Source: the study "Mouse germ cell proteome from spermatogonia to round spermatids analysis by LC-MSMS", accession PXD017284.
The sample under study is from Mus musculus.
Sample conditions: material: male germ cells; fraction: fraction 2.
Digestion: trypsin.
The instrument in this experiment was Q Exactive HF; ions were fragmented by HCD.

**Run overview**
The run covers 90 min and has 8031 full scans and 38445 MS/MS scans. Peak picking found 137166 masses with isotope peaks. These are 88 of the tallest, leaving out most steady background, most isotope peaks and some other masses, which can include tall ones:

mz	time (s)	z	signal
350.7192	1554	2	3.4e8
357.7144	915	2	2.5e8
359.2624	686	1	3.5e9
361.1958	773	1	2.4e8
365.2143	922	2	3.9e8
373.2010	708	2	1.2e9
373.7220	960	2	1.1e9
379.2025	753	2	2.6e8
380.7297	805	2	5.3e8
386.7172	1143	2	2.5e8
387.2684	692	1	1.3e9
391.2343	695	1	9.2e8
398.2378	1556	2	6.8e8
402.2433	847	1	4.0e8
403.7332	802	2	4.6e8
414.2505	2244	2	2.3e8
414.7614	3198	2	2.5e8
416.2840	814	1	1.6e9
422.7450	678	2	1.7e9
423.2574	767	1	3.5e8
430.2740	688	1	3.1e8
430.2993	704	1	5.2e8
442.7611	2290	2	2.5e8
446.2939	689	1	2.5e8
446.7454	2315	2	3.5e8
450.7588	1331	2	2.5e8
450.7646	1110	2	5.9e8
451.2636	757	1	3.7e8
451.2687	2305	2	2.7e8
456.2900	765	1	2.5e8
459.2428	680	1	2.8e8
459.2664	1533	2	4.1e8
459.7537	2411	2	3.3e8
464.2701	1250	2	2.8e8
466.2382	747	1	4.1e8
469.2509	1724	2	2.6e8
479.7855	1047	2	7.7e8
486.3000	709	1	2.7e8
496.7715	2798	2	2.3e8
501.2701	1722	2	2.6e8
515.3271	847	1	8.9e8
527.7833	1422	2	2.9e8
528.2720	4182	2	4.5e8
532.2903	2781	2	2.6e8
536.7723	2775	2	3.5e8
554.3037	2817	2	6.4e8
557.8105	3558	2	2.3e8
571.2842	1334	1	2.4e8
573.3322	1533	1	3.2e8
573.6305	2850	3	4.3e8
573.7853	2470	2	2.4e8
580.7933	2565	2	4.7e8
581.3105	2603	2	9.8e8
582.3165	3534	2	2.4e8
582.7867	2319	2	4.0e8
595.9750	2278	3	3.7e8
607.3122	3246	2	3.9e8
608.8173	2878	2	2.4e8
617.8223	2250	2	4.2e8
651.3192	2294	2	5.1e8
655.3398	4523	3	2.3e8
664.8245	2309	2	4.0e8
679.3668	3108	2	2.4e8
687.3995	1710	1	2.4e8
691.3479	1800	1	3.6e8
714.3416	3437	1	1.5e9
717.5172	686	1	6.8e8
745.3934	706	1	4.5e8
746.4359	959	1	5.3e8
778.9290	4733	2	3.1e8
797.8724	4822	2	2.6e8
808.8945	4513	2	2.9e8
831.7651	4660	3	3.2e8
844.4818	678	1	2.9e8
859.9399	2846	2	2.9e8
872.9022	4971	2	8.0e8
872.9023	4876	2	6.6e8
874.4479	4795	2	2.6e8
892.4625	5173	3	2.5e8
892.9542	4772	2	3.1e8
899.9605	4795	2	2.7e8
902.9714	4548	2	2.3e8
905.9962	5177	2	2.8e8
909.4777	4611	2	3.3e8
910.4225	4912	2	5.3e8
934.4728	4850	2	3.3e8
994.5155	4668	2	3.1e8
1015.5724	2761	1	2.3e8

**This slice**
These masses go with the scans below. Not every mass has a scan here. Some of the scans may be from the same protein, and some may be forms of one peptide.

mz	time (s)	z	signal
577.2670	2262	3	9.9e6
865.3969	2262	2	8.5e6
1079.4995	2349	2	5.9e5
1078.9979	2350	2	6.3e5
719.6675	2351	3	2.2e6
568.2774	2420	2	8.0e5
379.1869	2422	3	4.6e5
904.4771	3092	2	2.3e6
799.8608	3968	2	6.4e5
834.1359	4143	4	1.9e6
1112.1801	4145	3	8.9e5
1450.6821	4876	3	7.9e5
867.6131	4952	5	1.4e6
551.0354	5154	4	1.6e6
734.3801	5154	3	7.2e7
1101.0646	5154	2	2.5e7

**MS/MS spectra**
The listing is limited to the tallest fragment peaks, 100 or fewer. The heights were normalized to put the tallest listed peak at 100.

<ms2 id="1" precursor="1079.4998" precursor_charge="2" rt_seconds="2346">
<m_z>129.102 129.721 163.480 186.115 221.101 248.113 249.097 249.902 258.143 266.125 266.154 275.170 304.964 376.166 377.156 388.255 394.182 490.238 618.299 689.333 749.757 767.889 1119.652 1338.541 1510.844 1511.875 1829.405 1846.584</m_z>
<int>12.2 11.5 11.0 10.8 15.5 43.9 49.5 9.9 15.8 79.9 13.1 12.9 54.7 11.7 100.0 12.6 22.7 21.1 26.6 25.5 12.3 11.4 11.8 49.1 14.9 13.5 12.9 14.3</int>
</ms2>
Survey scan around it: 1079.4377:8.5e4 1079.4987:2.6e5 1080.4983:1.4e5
Likeliest peptide: QHQIQAIGGC[+57.0215]QQC[+57.0215]EMLQK via the M+1 peak
Conf.: probable, 90%
Peak labels:
m/z 129.102: y1-H2O+
m/z 248.113: b2-H2O+
m/z 249.097: b2-NH3+
m/z 258.143: y2-NH3+
m/z 266.125: b2+
m/z 275.170: y2+
m/z 376.166: b3-H2O+
m/z 377.156: b3-NH3+
m/z 388.255: y3+
m/z 394.182: b3+
m/z 490.238: b4-NH3+
m/z 618.299: b5-NH3+
m/z 689.333: b6-NH3+
m/z 1338.541: y11+

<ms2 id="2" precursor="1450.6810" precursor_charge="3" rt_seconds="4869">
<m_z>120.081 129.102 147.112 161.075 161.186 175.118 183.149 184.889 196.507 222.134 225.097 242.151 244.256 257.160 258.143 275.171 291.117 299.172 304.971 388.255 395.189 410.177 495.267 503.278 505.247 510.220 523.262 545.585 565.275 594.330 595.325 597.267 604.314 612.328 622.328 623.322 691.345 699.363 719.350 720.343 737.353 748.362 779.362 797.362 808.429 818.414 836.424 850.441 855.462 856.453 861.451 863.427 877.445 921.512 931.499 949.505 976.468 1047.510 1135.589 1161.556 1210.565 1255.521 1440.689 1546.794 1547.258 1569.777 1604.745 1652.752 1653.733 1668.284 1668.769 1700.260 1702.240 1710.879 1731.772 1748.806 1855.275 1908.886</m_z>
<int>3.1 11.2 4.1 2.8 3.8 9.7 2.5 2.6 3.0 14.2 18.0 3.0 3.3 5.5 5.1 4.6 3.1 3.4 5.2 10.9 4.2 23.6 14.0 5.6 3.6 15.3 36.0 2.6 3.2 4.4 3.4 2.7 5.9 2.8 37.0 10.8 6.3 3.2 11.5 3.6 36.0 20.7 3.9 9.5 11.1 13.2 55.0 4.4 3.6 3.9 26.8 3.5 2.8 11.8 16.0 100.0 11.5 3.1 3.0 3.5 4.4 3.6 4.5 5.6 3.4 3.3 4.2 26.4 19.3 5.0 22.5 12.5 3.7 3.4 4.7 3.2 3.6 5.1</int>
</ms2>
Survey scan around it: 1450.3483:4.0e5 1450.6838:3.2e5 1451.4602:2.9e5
Likeliest peptide: HSNALVDVLPPEADSSIMM[+15.9949]LTSDQKPDVMYADIGGMDIQK via the M+2 peak
Conf.: uncertain, 50%
Competing matches: HSNALVDVLPPEADSSIM[+15.9949]MLTSDQKPDVMYADIGGMDIQK via the M+2 peak - uncertain, 45%
Positional isomers that this scan does not fully resolve.
Peak labels (top candidate):
m/z 129.102: y1-H2O+
m/z 147.112: y1+
m/z 225.097: b2+
m/z 257.160: y2-H2O+
m/z 258.143: y2-NH3+
m/z 275.171: y2+
m/z 299.172: int NAL
m/z 388.255: y3+
m/z 395.189: int PPEA
m/z 410.177: b4+
m/z 495.267: a5+
m/z 503.278: y4+
m/z 505.247: b5-H2O+
m/z 510.220: int PPEAD
m/z 523.262: b5+
m/z 594.330: a6+
m/z 604.314: b6-H2O+
m/z 622.328: b6+
m/z 691.345: y6+
m/z 719.350: b7-H2O+
m/z 737.353: b7+
m/z 748.362: y7+
m/z 808.429: a8+
m/z 818.414: b8-H2O+
m/z 836.424: b8+
m/z 861.451: y8+
m/z 921.512: a9+
m/z 931.499: b9-H2O+
m/z 949.505: b9+
m/z 976.468: y9+
m/z 1047.510: y10+
m/z 1210.565: y11+
m/z 1440.689: y13+
m/z 1652.752: y15+
m/z 1700.260: y31++
m/z 1908.886: y17+

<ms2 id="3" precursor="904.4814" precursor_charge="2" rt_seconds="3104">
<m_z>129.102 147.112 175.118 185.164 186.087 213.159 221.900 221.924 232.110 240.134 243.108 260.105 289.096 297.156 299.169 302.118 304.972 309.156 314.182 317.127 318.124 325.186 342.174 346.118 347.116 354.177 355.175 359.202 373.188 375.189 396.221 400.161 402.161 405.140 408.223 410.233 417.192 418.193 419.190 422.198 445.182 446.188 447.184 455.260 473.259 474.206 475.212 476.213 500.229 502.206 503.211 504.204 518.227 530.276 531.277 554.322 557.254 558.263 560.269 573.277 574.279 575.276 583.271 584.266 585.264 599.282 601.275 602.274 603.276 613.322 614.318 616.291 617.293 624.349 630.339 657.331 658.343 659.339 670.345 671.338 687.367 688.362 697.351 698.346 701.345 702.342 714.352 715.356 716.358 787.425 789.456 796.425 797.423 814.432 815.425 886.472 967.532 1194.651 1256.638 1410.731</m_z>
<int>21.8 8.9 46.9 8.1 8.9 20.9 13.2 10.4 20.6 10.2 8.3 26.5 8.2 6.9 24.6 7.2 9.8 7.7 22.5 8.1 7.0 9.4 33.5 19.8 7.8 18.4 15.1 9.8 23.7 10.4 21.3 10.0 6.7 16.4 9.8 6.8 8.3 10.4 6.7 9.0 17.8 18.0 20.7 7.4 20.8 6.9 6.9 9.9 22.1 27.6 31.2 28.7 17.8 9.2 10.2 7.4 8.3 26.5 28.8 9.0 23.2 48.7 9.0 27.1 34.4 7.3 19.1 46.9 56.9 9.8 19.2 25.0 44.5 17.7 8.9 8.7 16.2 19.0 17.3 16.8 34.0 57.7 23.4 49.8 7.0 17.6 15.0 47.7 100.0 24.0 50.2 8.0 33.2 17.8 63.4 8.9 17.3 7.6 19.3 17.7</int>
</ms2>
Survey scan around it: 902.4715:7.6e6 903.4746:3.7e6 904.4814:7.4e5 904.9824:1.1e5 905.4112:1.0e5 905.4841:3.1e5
Likeliest peptide: QGLVTDQVSQHVLVER
Conf.: uncertain, 50%
Competing matches: RSLGGPLSSHPSRYHR via the M+1 peak - outside chance, 10%
More than one sequence is compatible with the scan.
Peak labels (top candidate):
m/z 175.118: y1+
m/z 186.087: b2+
m/z 299.169: b3+
m/z 614.318: b6+
m/z 697.351: y12-NH3++
m/z 967.532: y8+
m/z 1194.651: y10+
m/z 1410.731: y12+

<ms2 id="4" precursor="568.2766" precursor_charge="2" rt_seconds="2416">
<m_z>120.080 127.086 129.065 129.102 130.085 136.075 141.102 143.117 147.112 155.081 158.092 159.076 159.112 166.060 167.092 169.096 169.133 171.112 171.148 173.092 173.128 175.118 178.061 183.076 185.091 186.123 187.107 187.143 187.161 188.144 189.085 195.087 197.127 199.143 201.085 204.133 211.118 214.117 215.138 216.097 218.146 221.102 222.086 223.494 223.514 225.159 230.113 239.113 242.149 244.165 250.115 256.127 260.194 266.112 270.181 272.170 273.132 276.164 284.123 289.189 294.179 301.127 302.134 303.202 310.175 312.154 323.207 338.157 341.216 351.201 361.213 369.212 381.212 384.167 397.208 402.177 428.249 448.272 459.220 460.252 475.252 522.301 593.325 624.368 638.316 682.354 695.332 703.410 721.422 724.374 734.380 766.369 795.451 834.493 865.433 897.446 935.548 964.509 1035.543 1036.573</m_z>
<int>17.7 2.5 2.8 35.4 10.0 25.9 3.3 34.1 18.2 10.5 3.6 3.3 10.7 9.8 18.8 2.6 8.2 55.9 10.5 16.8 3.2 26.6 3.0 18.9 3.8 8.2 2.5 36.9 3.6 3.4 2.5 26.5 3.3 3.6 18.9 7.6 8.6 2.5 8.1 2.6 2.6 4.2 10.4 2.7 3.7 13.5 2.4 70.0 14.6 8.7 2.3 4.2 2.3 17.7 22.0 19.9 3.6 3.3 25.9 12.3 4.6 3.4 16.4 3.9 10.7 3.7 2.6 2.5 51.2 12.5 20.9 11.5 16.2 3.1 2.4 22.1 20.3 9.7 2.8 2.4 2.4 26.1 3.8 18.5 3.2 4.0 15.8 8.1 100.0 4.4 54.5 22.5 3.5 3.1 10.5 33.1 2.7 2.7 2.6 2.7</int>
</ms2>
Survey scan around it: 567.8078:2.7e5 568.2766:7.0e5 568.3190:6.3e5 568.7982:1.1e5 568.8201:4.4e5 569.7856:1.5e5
Likeliest peptide: THYPDVFTR
Conf.: secure, 99%
Peak labels:
m/z 120.080: imm F
m/z 136.075: imm Y
m/z 158.092: y1-NH3+
m/z 175.118: y1+
m/z 211.118: a2+
m/z 221.102: b2-H2O+
m/z 239.113: b2+
m/z 250.115: b4++
m/z 276.164: y2+
m/z 312.154: int PDV
m/z 384.167: b3-H2O+
m/z 402.177: b3+
m/z 459.220: int PDVF
m/z 522.301: y4+
m/z 734.380: y6+
m/z 897.446: y7+

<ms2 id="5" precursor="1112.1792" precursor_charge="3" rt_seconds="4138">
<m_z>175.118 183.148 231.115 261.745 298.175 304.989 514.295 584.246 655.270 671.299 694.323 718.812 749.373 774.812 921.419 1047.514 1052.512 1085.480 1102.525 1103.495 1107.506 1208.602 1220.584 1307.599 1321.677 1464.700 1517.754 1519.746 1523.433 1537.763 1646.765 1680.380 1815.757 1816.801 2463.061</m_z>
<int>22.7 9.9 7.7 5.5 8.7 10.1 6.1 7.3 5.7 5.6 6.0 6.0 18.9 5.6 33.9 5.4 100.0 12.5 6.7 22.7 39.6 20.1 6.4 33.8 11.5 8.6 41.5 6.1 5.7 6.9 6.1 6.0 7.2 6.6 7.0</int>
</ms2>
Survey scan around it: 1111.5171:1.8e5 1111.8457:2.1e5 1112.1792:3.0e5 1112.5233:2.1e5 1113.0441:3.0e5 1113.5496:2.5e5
Likeliest peptide: EAWGIHGHQSPPSC[+57.0215]AAEPISIWGDSDASTLR via the M+2 peak
Conf.: probable, 90%
Peak labels:
m/z 175.118: y1+
m/z 298.175: int PIS
m/z 584.246: int PPSC[+57.0215]AA
m/z 694.323: b6+
m/z 749.373: y7+
m/z 921.419: y9+
m/z 1085.480: b10-H2O+
m/z 1103.495: b10+
m/z 1107.506: y10+
m/z 1220.584: y11+
m/z 1307.599: y12+
m/z 1464.700: y28-H2O++
m/z 1517.754: y14+
m/z 1646.765: y15+
m/z 1815.757: b17+

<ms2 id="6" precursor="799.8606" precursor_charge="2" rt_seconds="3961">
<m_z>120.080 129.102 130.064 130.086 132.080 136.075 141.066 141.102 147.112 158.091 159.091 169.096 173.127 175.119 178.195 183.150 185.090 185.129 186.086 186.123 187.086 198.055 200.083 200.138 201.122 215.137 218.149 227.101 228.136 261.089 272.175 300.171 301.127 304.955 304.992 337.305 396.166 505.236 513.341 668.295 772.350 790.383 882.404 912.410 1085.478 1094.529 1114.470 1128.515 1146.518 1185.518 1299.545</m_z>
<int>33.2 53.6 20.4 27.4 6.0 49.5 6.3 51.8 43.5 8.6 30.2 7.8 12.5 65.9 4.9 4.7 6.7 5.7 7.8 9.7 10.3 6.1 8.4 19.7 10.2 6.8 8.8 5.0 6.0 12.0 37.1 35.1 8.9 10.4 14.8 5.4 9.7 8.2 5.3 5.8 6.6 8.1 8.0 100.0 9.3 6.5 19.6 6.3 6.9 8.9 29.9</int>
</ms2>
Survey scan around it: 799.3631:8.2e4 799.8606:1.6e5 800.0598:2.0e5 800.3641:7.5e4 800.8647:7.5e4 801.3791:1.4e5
Likeliest peptide: LWNASDPFYTNDR
Conf.: secure, 99%
Peak labels:
m/z 120.080: imm F
m/z 136.075: imm Y
m/z 158.091: y1-NH3+
m/z 159.091: imm W
m/z 175.119: y1+
m/z 186.086: int NA
m/z 272.175: a2+
m/z 300.171: b2+
m/z 301.127: int WN
m/z 505.236: y4+
m/z 668.295: y5+
m/z 912.410: y7+
m/z 1114.470: y9+
m/z 1185.518: y10+
m/z 1299.545: y11+

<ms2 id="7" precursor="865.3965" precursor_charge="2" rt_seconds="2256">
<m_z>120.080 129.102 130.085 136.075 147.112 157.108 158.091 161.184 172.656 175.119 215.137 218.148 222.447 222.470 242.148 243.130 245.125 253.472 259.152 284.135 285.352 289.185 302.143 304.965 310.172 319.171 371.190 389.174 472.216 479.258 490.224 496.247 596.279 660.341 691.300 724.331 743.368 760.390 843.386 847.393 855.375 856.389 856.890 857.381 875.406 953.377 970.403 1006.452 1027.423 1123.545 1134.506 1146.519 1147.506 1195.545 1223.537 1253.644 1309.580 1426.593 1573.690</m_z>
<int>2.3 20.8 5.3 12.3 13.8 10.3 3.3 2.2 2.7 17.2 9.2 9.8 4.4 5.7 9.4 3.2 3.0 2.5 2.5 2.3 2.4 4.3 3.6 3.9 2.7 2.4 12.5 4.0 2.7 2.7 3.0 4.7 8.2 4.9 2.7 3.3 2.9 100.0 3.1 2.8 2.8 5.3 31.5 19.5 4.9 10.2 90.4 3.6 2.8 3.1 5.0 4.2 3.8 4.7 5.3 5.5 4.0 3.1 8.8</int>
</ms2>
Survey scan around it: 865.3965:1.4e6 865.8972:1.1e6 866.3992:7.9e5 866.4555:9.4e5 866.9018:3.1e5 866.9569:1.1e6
Likeliest peptide: RFYEQMN[+0.9840]GPVTSGSR
Conf.: secure, 99%
Peak labels:
m/z 120.080: imm F
m/z 136.075: imm Y
m/z 157.108: y1-H2O+
m/z 158.091: y1-NH3+
m/z 175.119: y1+
m/z 245.125: y2-NH3+
m/z 302.143: y3-NH3+
m/z 319.171: y3+
m/z 389.174: y4-NH3+
m/z 490.224: y5-NH3+
m/z 596.279: b4+
m/z 724.331: b5+
m/z 743.368: y8-NH3+
m/z 760.390: y8+
m/z 855.375: b6+
m/z 856.389: precursor-H2O++
m/z 856.890: precursor-NH3++
m/z 875.406: y9+
m/z 953.377: b7-NH3+
m/z 970.403: b7+
m/z 1006.452: y10+
m/z 1027.423: b8+
m/z 1134.506: y11+
m/z 1195.545: a10+
m/z 1223.537: b10+
m/z 1426.593: y13+
m/z 1573.690: y14+

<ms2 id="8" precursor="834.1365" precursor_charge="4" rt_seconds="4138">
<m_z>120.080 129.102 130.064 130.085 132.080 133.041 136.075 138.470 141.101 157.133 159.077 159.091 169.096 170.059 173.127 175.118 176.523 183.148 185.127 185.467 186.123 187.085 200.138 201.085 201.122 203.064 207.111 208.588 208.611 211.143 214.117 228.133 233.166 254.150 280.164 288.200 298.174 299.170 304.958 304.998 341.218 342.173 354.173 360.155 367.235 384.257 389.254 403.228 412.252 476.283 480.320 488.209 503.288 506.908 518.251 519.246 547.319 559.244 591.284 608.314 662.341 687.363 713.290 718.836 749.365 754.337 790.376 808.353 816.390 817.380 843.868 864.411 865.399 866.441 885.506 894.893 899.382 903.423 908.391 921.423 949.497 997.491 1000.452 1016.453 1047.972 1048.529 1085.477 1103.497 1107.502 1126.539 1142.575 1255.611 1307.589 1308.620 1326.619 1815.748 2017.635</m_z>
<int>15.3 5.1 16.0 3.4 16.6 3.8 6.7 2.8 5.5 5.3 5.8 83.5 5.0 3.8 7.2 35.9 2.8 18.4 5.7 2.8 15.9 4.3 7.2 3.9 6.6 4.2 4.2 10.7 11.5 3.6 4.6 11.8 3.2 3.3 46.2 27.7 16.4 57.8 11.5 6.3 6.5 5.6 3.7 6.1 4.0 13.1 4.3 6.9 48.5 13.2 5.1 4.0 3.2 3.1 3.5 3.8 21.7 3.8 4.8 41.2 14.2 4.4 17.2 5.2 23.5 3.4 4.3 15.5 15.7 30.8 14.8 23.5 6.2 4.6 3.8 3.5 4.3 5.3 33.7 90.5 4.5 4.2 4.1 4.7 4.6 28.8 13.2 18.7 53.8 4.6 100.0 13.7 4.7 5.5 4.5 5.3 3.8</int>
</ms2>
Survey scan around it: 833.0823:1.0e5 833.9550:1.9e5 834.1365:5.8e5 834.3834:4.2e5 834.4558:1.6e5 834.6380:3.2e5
Likeliest peptide: EAWGIHGHQSPPSC[+57.0215]AAEPISIWGDSDASTLR via the M+1 peak
Conf.: secure, 99%
Peak labels:
m/z 133.041: imm C(cam)
m/z 159.091: imm W
m/z 175.118: y1+
m/z 186.123: y3-H2O++
m/z 201.085: b2+
m/z 280.164: int PIS-H2O
m/z 288.200: y2+
m/z 298.174: int PIS
m/z 389.254: y3+
m/z 476.283: y4+
m/z 547.319: y5+
m/z 662.341: y6+
m/z 749.365: y7+
m/z 808.353: b15++
m/z 843.868: b16++
m/z 864.411: y8+
m/z 899.382: b17-H2O++
m/z 903.423: y9-H2O+
m/z 908.391: b17++
m/z 921.423: y9+
m/z 1016.453: b9+
m/z 1047.972: b20-H2O++
m/z 1085.477: b10-H2O+
m/z 1103.497: b10+
m/z 1107.502: y10+
m/z 1815.748: b17+

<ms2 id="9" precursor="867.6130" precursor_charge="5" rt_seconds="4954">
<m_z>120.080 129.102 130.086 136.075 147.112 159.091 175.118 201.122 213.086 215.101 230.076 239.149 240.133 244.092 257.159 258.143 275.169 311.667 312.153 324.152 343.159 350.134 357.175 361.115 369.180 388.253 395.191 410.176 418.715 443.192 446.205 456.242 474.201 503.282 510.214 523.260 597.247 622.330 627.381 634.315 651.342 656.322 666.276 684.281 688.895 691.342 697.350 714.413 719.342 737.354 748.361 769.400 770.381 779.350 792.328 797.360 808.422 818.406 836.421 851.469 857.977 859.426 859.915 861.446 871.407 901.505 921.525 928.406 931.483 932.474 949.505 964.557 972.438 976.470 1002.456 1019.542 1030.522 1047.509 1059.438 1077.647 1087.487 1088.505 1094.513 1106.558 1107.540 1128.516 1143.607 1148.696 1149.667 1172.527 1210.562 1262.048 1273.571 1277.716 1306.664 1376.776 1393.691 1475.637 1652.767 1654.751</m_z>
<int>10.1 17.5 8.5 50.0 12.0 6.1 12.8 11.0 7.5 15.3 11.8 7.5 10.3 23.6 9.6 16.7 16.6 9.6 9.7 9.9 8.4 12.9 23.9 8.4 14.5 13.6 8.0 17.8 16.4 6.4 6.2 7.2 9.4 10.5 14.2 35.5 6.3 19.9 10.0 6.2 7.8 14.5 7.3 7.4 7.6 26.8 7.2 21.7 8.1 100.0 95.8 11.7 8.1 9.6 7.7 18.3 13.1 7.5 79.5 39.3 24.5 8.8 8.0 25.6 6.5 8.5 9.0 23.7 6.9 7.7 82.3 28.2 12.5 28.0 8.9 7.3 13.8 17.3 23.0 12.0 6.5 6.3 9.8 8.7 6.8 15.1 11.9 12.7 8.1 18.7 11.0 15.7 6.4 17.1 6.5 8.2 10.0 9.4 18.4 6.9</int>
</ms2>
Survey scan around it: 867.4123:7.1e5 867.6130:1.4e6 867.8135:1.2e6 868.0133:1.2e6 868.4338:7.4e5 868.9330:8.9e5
Likeliest peptide: HSNALVDVLPPEADSSIMMLTSDQKPDVMYADIGGMDIQK via the M+2 peak
Conf.: probable, 90%
Peak labels:
m/z 129.102: y1-H2O+
m/z 130.086: y1-NH3+
m/z 136.075: imm Y
m/z 147.112: y1+
m/z 201.122: int SI
m/z 213.086: int PD
m/z 215.101: int VD
m/z 244.092: int DQ
m/z 257.159: y2-H2O+
m/z 258.143: y2-NH3+
m/z 275.169: y2+
m/z 311.667: b6++
m/z 312.153: int PDV
m/z 324.152: int PPE
m/z 343.159: int DIGG
m/z 350.134: int YAD
m/z 357.175: int DIQ
m/z 361.115: int GGMD
m/z 369.180: b7++
m/z 388.253: y3+
m/z 395.191: int PPEA
m/z 410.176: b4+
m/z 418.715: b8++
m/z 443.192: int PDVM
m/z 503.282: y4+
m/z 510.214: int PPEAD
m/z 523.260: b5+
m/z 597.247: int PPEADS
m/z 622.330: b6+
m/z 634.315: y5+
m/z 691.342: y6+
m/z 719.342: b7-H2O+
m/z 737.354: b7+
m/z 748.361: y7+
m/z 808.422: a8+
m/z 818.406: b8-H2O+
m/z 836.421: b8+
m/z 861.446: y8+
m/z 932.474: b9-NH3+
m/z 949.505: b9+
m/z 976.470: y9+
m/z 1047.509: y10+
m/z 1128.516: y31+++
m/z 1143.607: b11+
m/z 1210.562: y11+
m/z 1652.767: y15+

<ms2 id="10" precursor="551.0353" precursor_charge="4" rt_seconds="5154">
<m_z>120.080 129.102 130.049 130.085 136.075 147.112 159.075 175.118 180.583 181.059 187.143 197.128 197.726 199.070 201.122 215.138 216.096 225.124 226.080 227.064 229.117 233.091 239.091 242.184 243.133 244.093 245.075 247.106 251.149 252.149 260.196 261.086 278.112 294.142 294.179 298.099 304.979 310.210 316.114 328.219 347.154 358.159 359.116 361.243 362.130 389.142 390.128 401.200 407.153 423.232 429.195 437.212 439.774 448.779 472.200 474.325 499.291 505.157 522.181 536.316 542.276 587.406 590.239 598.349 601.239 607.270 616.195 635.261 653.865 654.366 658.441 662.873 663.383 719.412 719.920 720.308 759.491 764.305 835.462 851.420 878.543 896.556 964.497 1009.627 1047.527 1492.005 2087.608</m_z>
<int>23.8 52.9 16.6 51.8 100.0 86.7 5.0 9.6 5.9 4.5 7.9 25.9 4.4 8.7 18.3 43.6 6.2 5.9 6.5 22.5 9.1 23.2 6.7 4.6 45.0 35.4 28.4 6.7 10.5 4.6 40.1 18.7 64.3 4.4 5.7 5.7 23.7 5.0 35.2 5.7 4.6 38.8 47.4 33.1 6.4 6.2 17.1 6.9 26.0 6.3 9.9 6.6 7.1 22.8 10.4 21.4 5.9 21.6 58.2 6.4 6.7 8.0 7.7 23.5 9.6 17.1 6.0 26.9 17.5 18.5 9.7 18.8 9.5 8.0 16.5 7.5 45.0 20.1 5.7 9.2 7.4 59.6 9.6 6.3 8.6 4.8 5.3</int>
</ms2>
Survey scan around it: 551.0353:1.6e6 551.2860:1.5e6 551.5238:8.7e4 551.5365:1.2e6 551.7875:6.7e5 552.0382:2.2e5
Likeliest peptide: YNEDLELEDAIHTAILTLK
Conf.: secure, 99%
Peak labels:
m/z 129.102: y1-H2O+
m/z 130.085: y1-NH3+
m/z 136.075: imm Y
m/z 147.112: y1+
m/z 187.143: int LT-CO
m/z 197.128: int LT-H2O
m/z 201.122: int DL-CO
m/z 215.138: int LT
m/z 216.096: int NE-CO
m/z 225.124: int LE-H2O
m/z 226.080: int NE-H2O
m/z 227.064: int ED-H2O
m/z 229.117: int DL
m/z 242.184: y2-H2O+
m/z 243.133: int LE
m/z 244.093: int NE
m/z 245.075: int ED
m/z 251.149: int IH
m/z 260.196: y2+
m/z 261.086: b2-NH3+
m/z 278.112: b2+
m/z 298.099: int EDA-H2O
m/z 310.210: int ILT-H2O
m/z 316.114: int EDA
m/z 328.219: int ILT
m/z 358.159: int EDL
m/z 359.116: int NED
m/z 361.243: y3+
m/z 389.142: b3-H2O+
m/z 390.128: b3-NH3+
m/z 407.153: b3+
m/z 423.232: int AIHT
m/z 429.195: int LEDA
m/z 437.212: int DAIH
m/z 439.774: y8-H2O++
m/z 448.779: y8++
m/z 472.200: int NEDL
m/z 474.325: y4+
m/z 505.157: b4-NH3+
m/z 522.181: b4+
m/z 587.406: y5+
m/z 598.349: y11++
m/z 607.270: a5+
m/z 635.261: b5+
m/z 653.865: y12-H2O++
m/z 654.366: y12-NH3++
m/z 658.441: y6+
m/z 662.873: y12++
m/z 719.412: y13++
m/z 759.491: y7+
m/z 764.305: b6+
m/z 878.543: y8-H2O+
m/z 896.556: y8+
m/z 1009.627: y9+

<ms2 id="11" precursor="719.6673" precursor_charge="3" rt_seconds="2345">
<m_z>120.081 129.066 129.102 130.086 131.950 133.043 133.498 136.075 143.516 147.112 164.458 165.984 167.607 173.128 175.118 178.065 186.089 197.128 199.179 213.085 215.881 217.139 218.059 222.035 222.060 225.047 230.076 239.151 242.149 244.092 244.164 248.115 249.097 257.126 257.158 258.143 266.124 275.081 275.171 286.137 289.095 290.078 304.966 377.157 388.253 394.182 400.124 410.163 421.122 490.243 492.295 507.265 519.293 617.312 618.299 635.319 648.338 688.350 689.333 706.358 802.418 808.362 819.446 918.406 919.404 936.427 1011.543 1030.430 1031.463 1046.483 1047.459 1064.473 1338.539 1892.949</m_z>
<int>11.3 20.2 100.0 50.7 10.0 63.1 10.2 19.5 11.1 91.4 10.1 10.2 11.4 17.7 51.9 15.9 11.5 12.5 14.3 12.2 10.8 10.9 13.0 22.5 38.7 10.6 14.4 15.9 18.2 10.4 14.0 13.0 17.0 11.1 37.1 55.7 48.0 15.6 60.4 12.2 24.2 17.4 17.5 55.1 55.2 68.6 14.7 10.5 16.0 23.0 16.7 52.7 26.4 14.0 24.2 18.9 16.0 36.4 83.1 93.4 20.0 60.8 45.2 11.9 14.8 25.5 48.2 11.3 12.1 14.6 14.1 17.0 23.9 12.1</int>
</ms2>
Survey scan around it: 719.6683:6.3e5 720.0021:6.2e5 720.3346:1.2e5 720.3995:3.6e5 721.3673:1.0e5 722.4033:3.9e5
Likeliest peptide: QHQIQAIGGC[+57.0215]QQC[+57.0215]EMLQK
Conf.: secure, 99%
Peak labels:
m/z 129.102: y1-H2O+
m/z 130.086: y1-NH3+
m/z 133.043: imm C(cam)
m/z 147.112: y1+
m/z 218.059: int GC[+57.0215]
m/z 242.149: int QI
m/z 248.115: b2-H2O+
m/z 249.097: b2-NH3+
m/z 257.126: int QQ
m/z 257.158: y2-H2O+
m/z 258.143: y2-NH3+
m/z 266.124: b2+
m/z 275.081: int GGC[+57.0215]
m/z 275.171: y2+
m/z 289.095: int C[+57.0215]Q
m/z 290.078: int C[+57.0215]E
m/z 377.157: b3-NH3+
m/z 388.253: y3+
m/z 394.182: b3+
m/z 421.122: int C[+57.0215]EM
m/z 490.243: b4-NH3+
m/z 507.265: b4+
m/z 519.293: y4+
m/z 617.312: b5-H2O+
m/z 618.299: b5-NH3+
m/z 635.319: b5+
m/z 648.338: y5+
m/z 688.350: b6-H2O+
m/z 689.333: b6-NH3+
m/z 706.358: b6+
m/z 802.418: b7-NH3+
m/z 808.362: y6+
m/z 819.446: b7+
m/z 918.406: y7-H2O+
m/z 919.404: y7-NH3+
m/z 936.427: y7+
m/z 1046.483: y8-H2O+
m/z 1047.459: y8-NH3+
m/z 1064.473: y8+
m/z 1338.539: y11+

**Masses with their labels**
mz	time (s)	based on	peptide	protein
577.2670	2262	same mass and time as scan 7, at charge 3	RFYEQMN[+0.9840]GPVTSGSR	Eef1d
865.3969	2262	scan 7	RFYEQMN[+0.9840]GPVTSGSR	Eef1d
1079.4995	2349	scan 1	QHQIQAIGGC[+57.0215]QQC[+57.0215]EMLQK via the M+1 peak	Predicted gene 4779 (A0A1B0GR91)
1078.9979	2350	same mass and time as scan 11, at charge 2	QHQIQAIGGC[+57.0215]QQC[+57.0215]EMLQK	Predicted gene 4779 (A0A1B0GR91)
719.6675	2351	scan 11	QHQIQAIGGC[+57.0215]QQC[+57.0215]EMLQK	Predicted gene 4779 (A0A1B0GR91)
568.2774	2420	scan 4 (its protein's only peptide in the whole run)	THYPDVFTR	Arx (or a close relative) (rests on one peptide)
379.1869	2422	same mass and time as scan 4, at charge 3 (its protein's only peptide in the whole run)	THYPDVFTR	Arx (or a close relative) (rests on one peptide)
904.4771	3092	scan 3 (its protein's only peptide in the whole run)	QGLVTDQVSQHVLVER (uncertain)	Cenpt, if the peptide is right (rests on one peptide)
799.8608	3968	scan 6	LWNASDPFYTNDR	Atp11b
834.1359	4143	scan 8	EAWGIHGHQSPPSC[+57.0215]AAEPISIWGDSDASTLR via the M+1 peak	Predicted gene 4779 (A0A1B0GR91)
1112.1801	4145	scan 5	EAWGIHGHQSPPSC[+57.0215]AAEPISIWGDSDASTLR via the M+2 peak	Predicted gene 4779 (A0A1B0GR91)
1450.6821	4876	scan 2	HSNALVDVLPPEADSSIMM[+15.9949]LTSDQKPDVMYADIGGMDIQK via the M+2 peak (site uncertain)	Psmc4
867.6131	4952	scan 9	HSNALVDVLPPEADSSIMMLTSDQKPDVMYADIGGMDIQK via the M+2 peak	Psmc4
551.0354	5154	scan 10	YNEDLELEDAIHTAILTLK	Psma2
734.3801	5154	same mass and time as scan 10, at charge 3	YNEDLELEDAIHTAILTLK	Psma2
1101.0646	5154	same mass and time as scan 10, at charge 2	YNEDLELEDAIHTAILTLK	Psma2

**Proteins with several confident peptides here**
- Scans 1, 5, 8 and 11: 2 peptides of Predicted gene 4779 (Gm4779, A0A1B0GR91). These scans cover residues 109-139 and 522-539 of its 561 residues.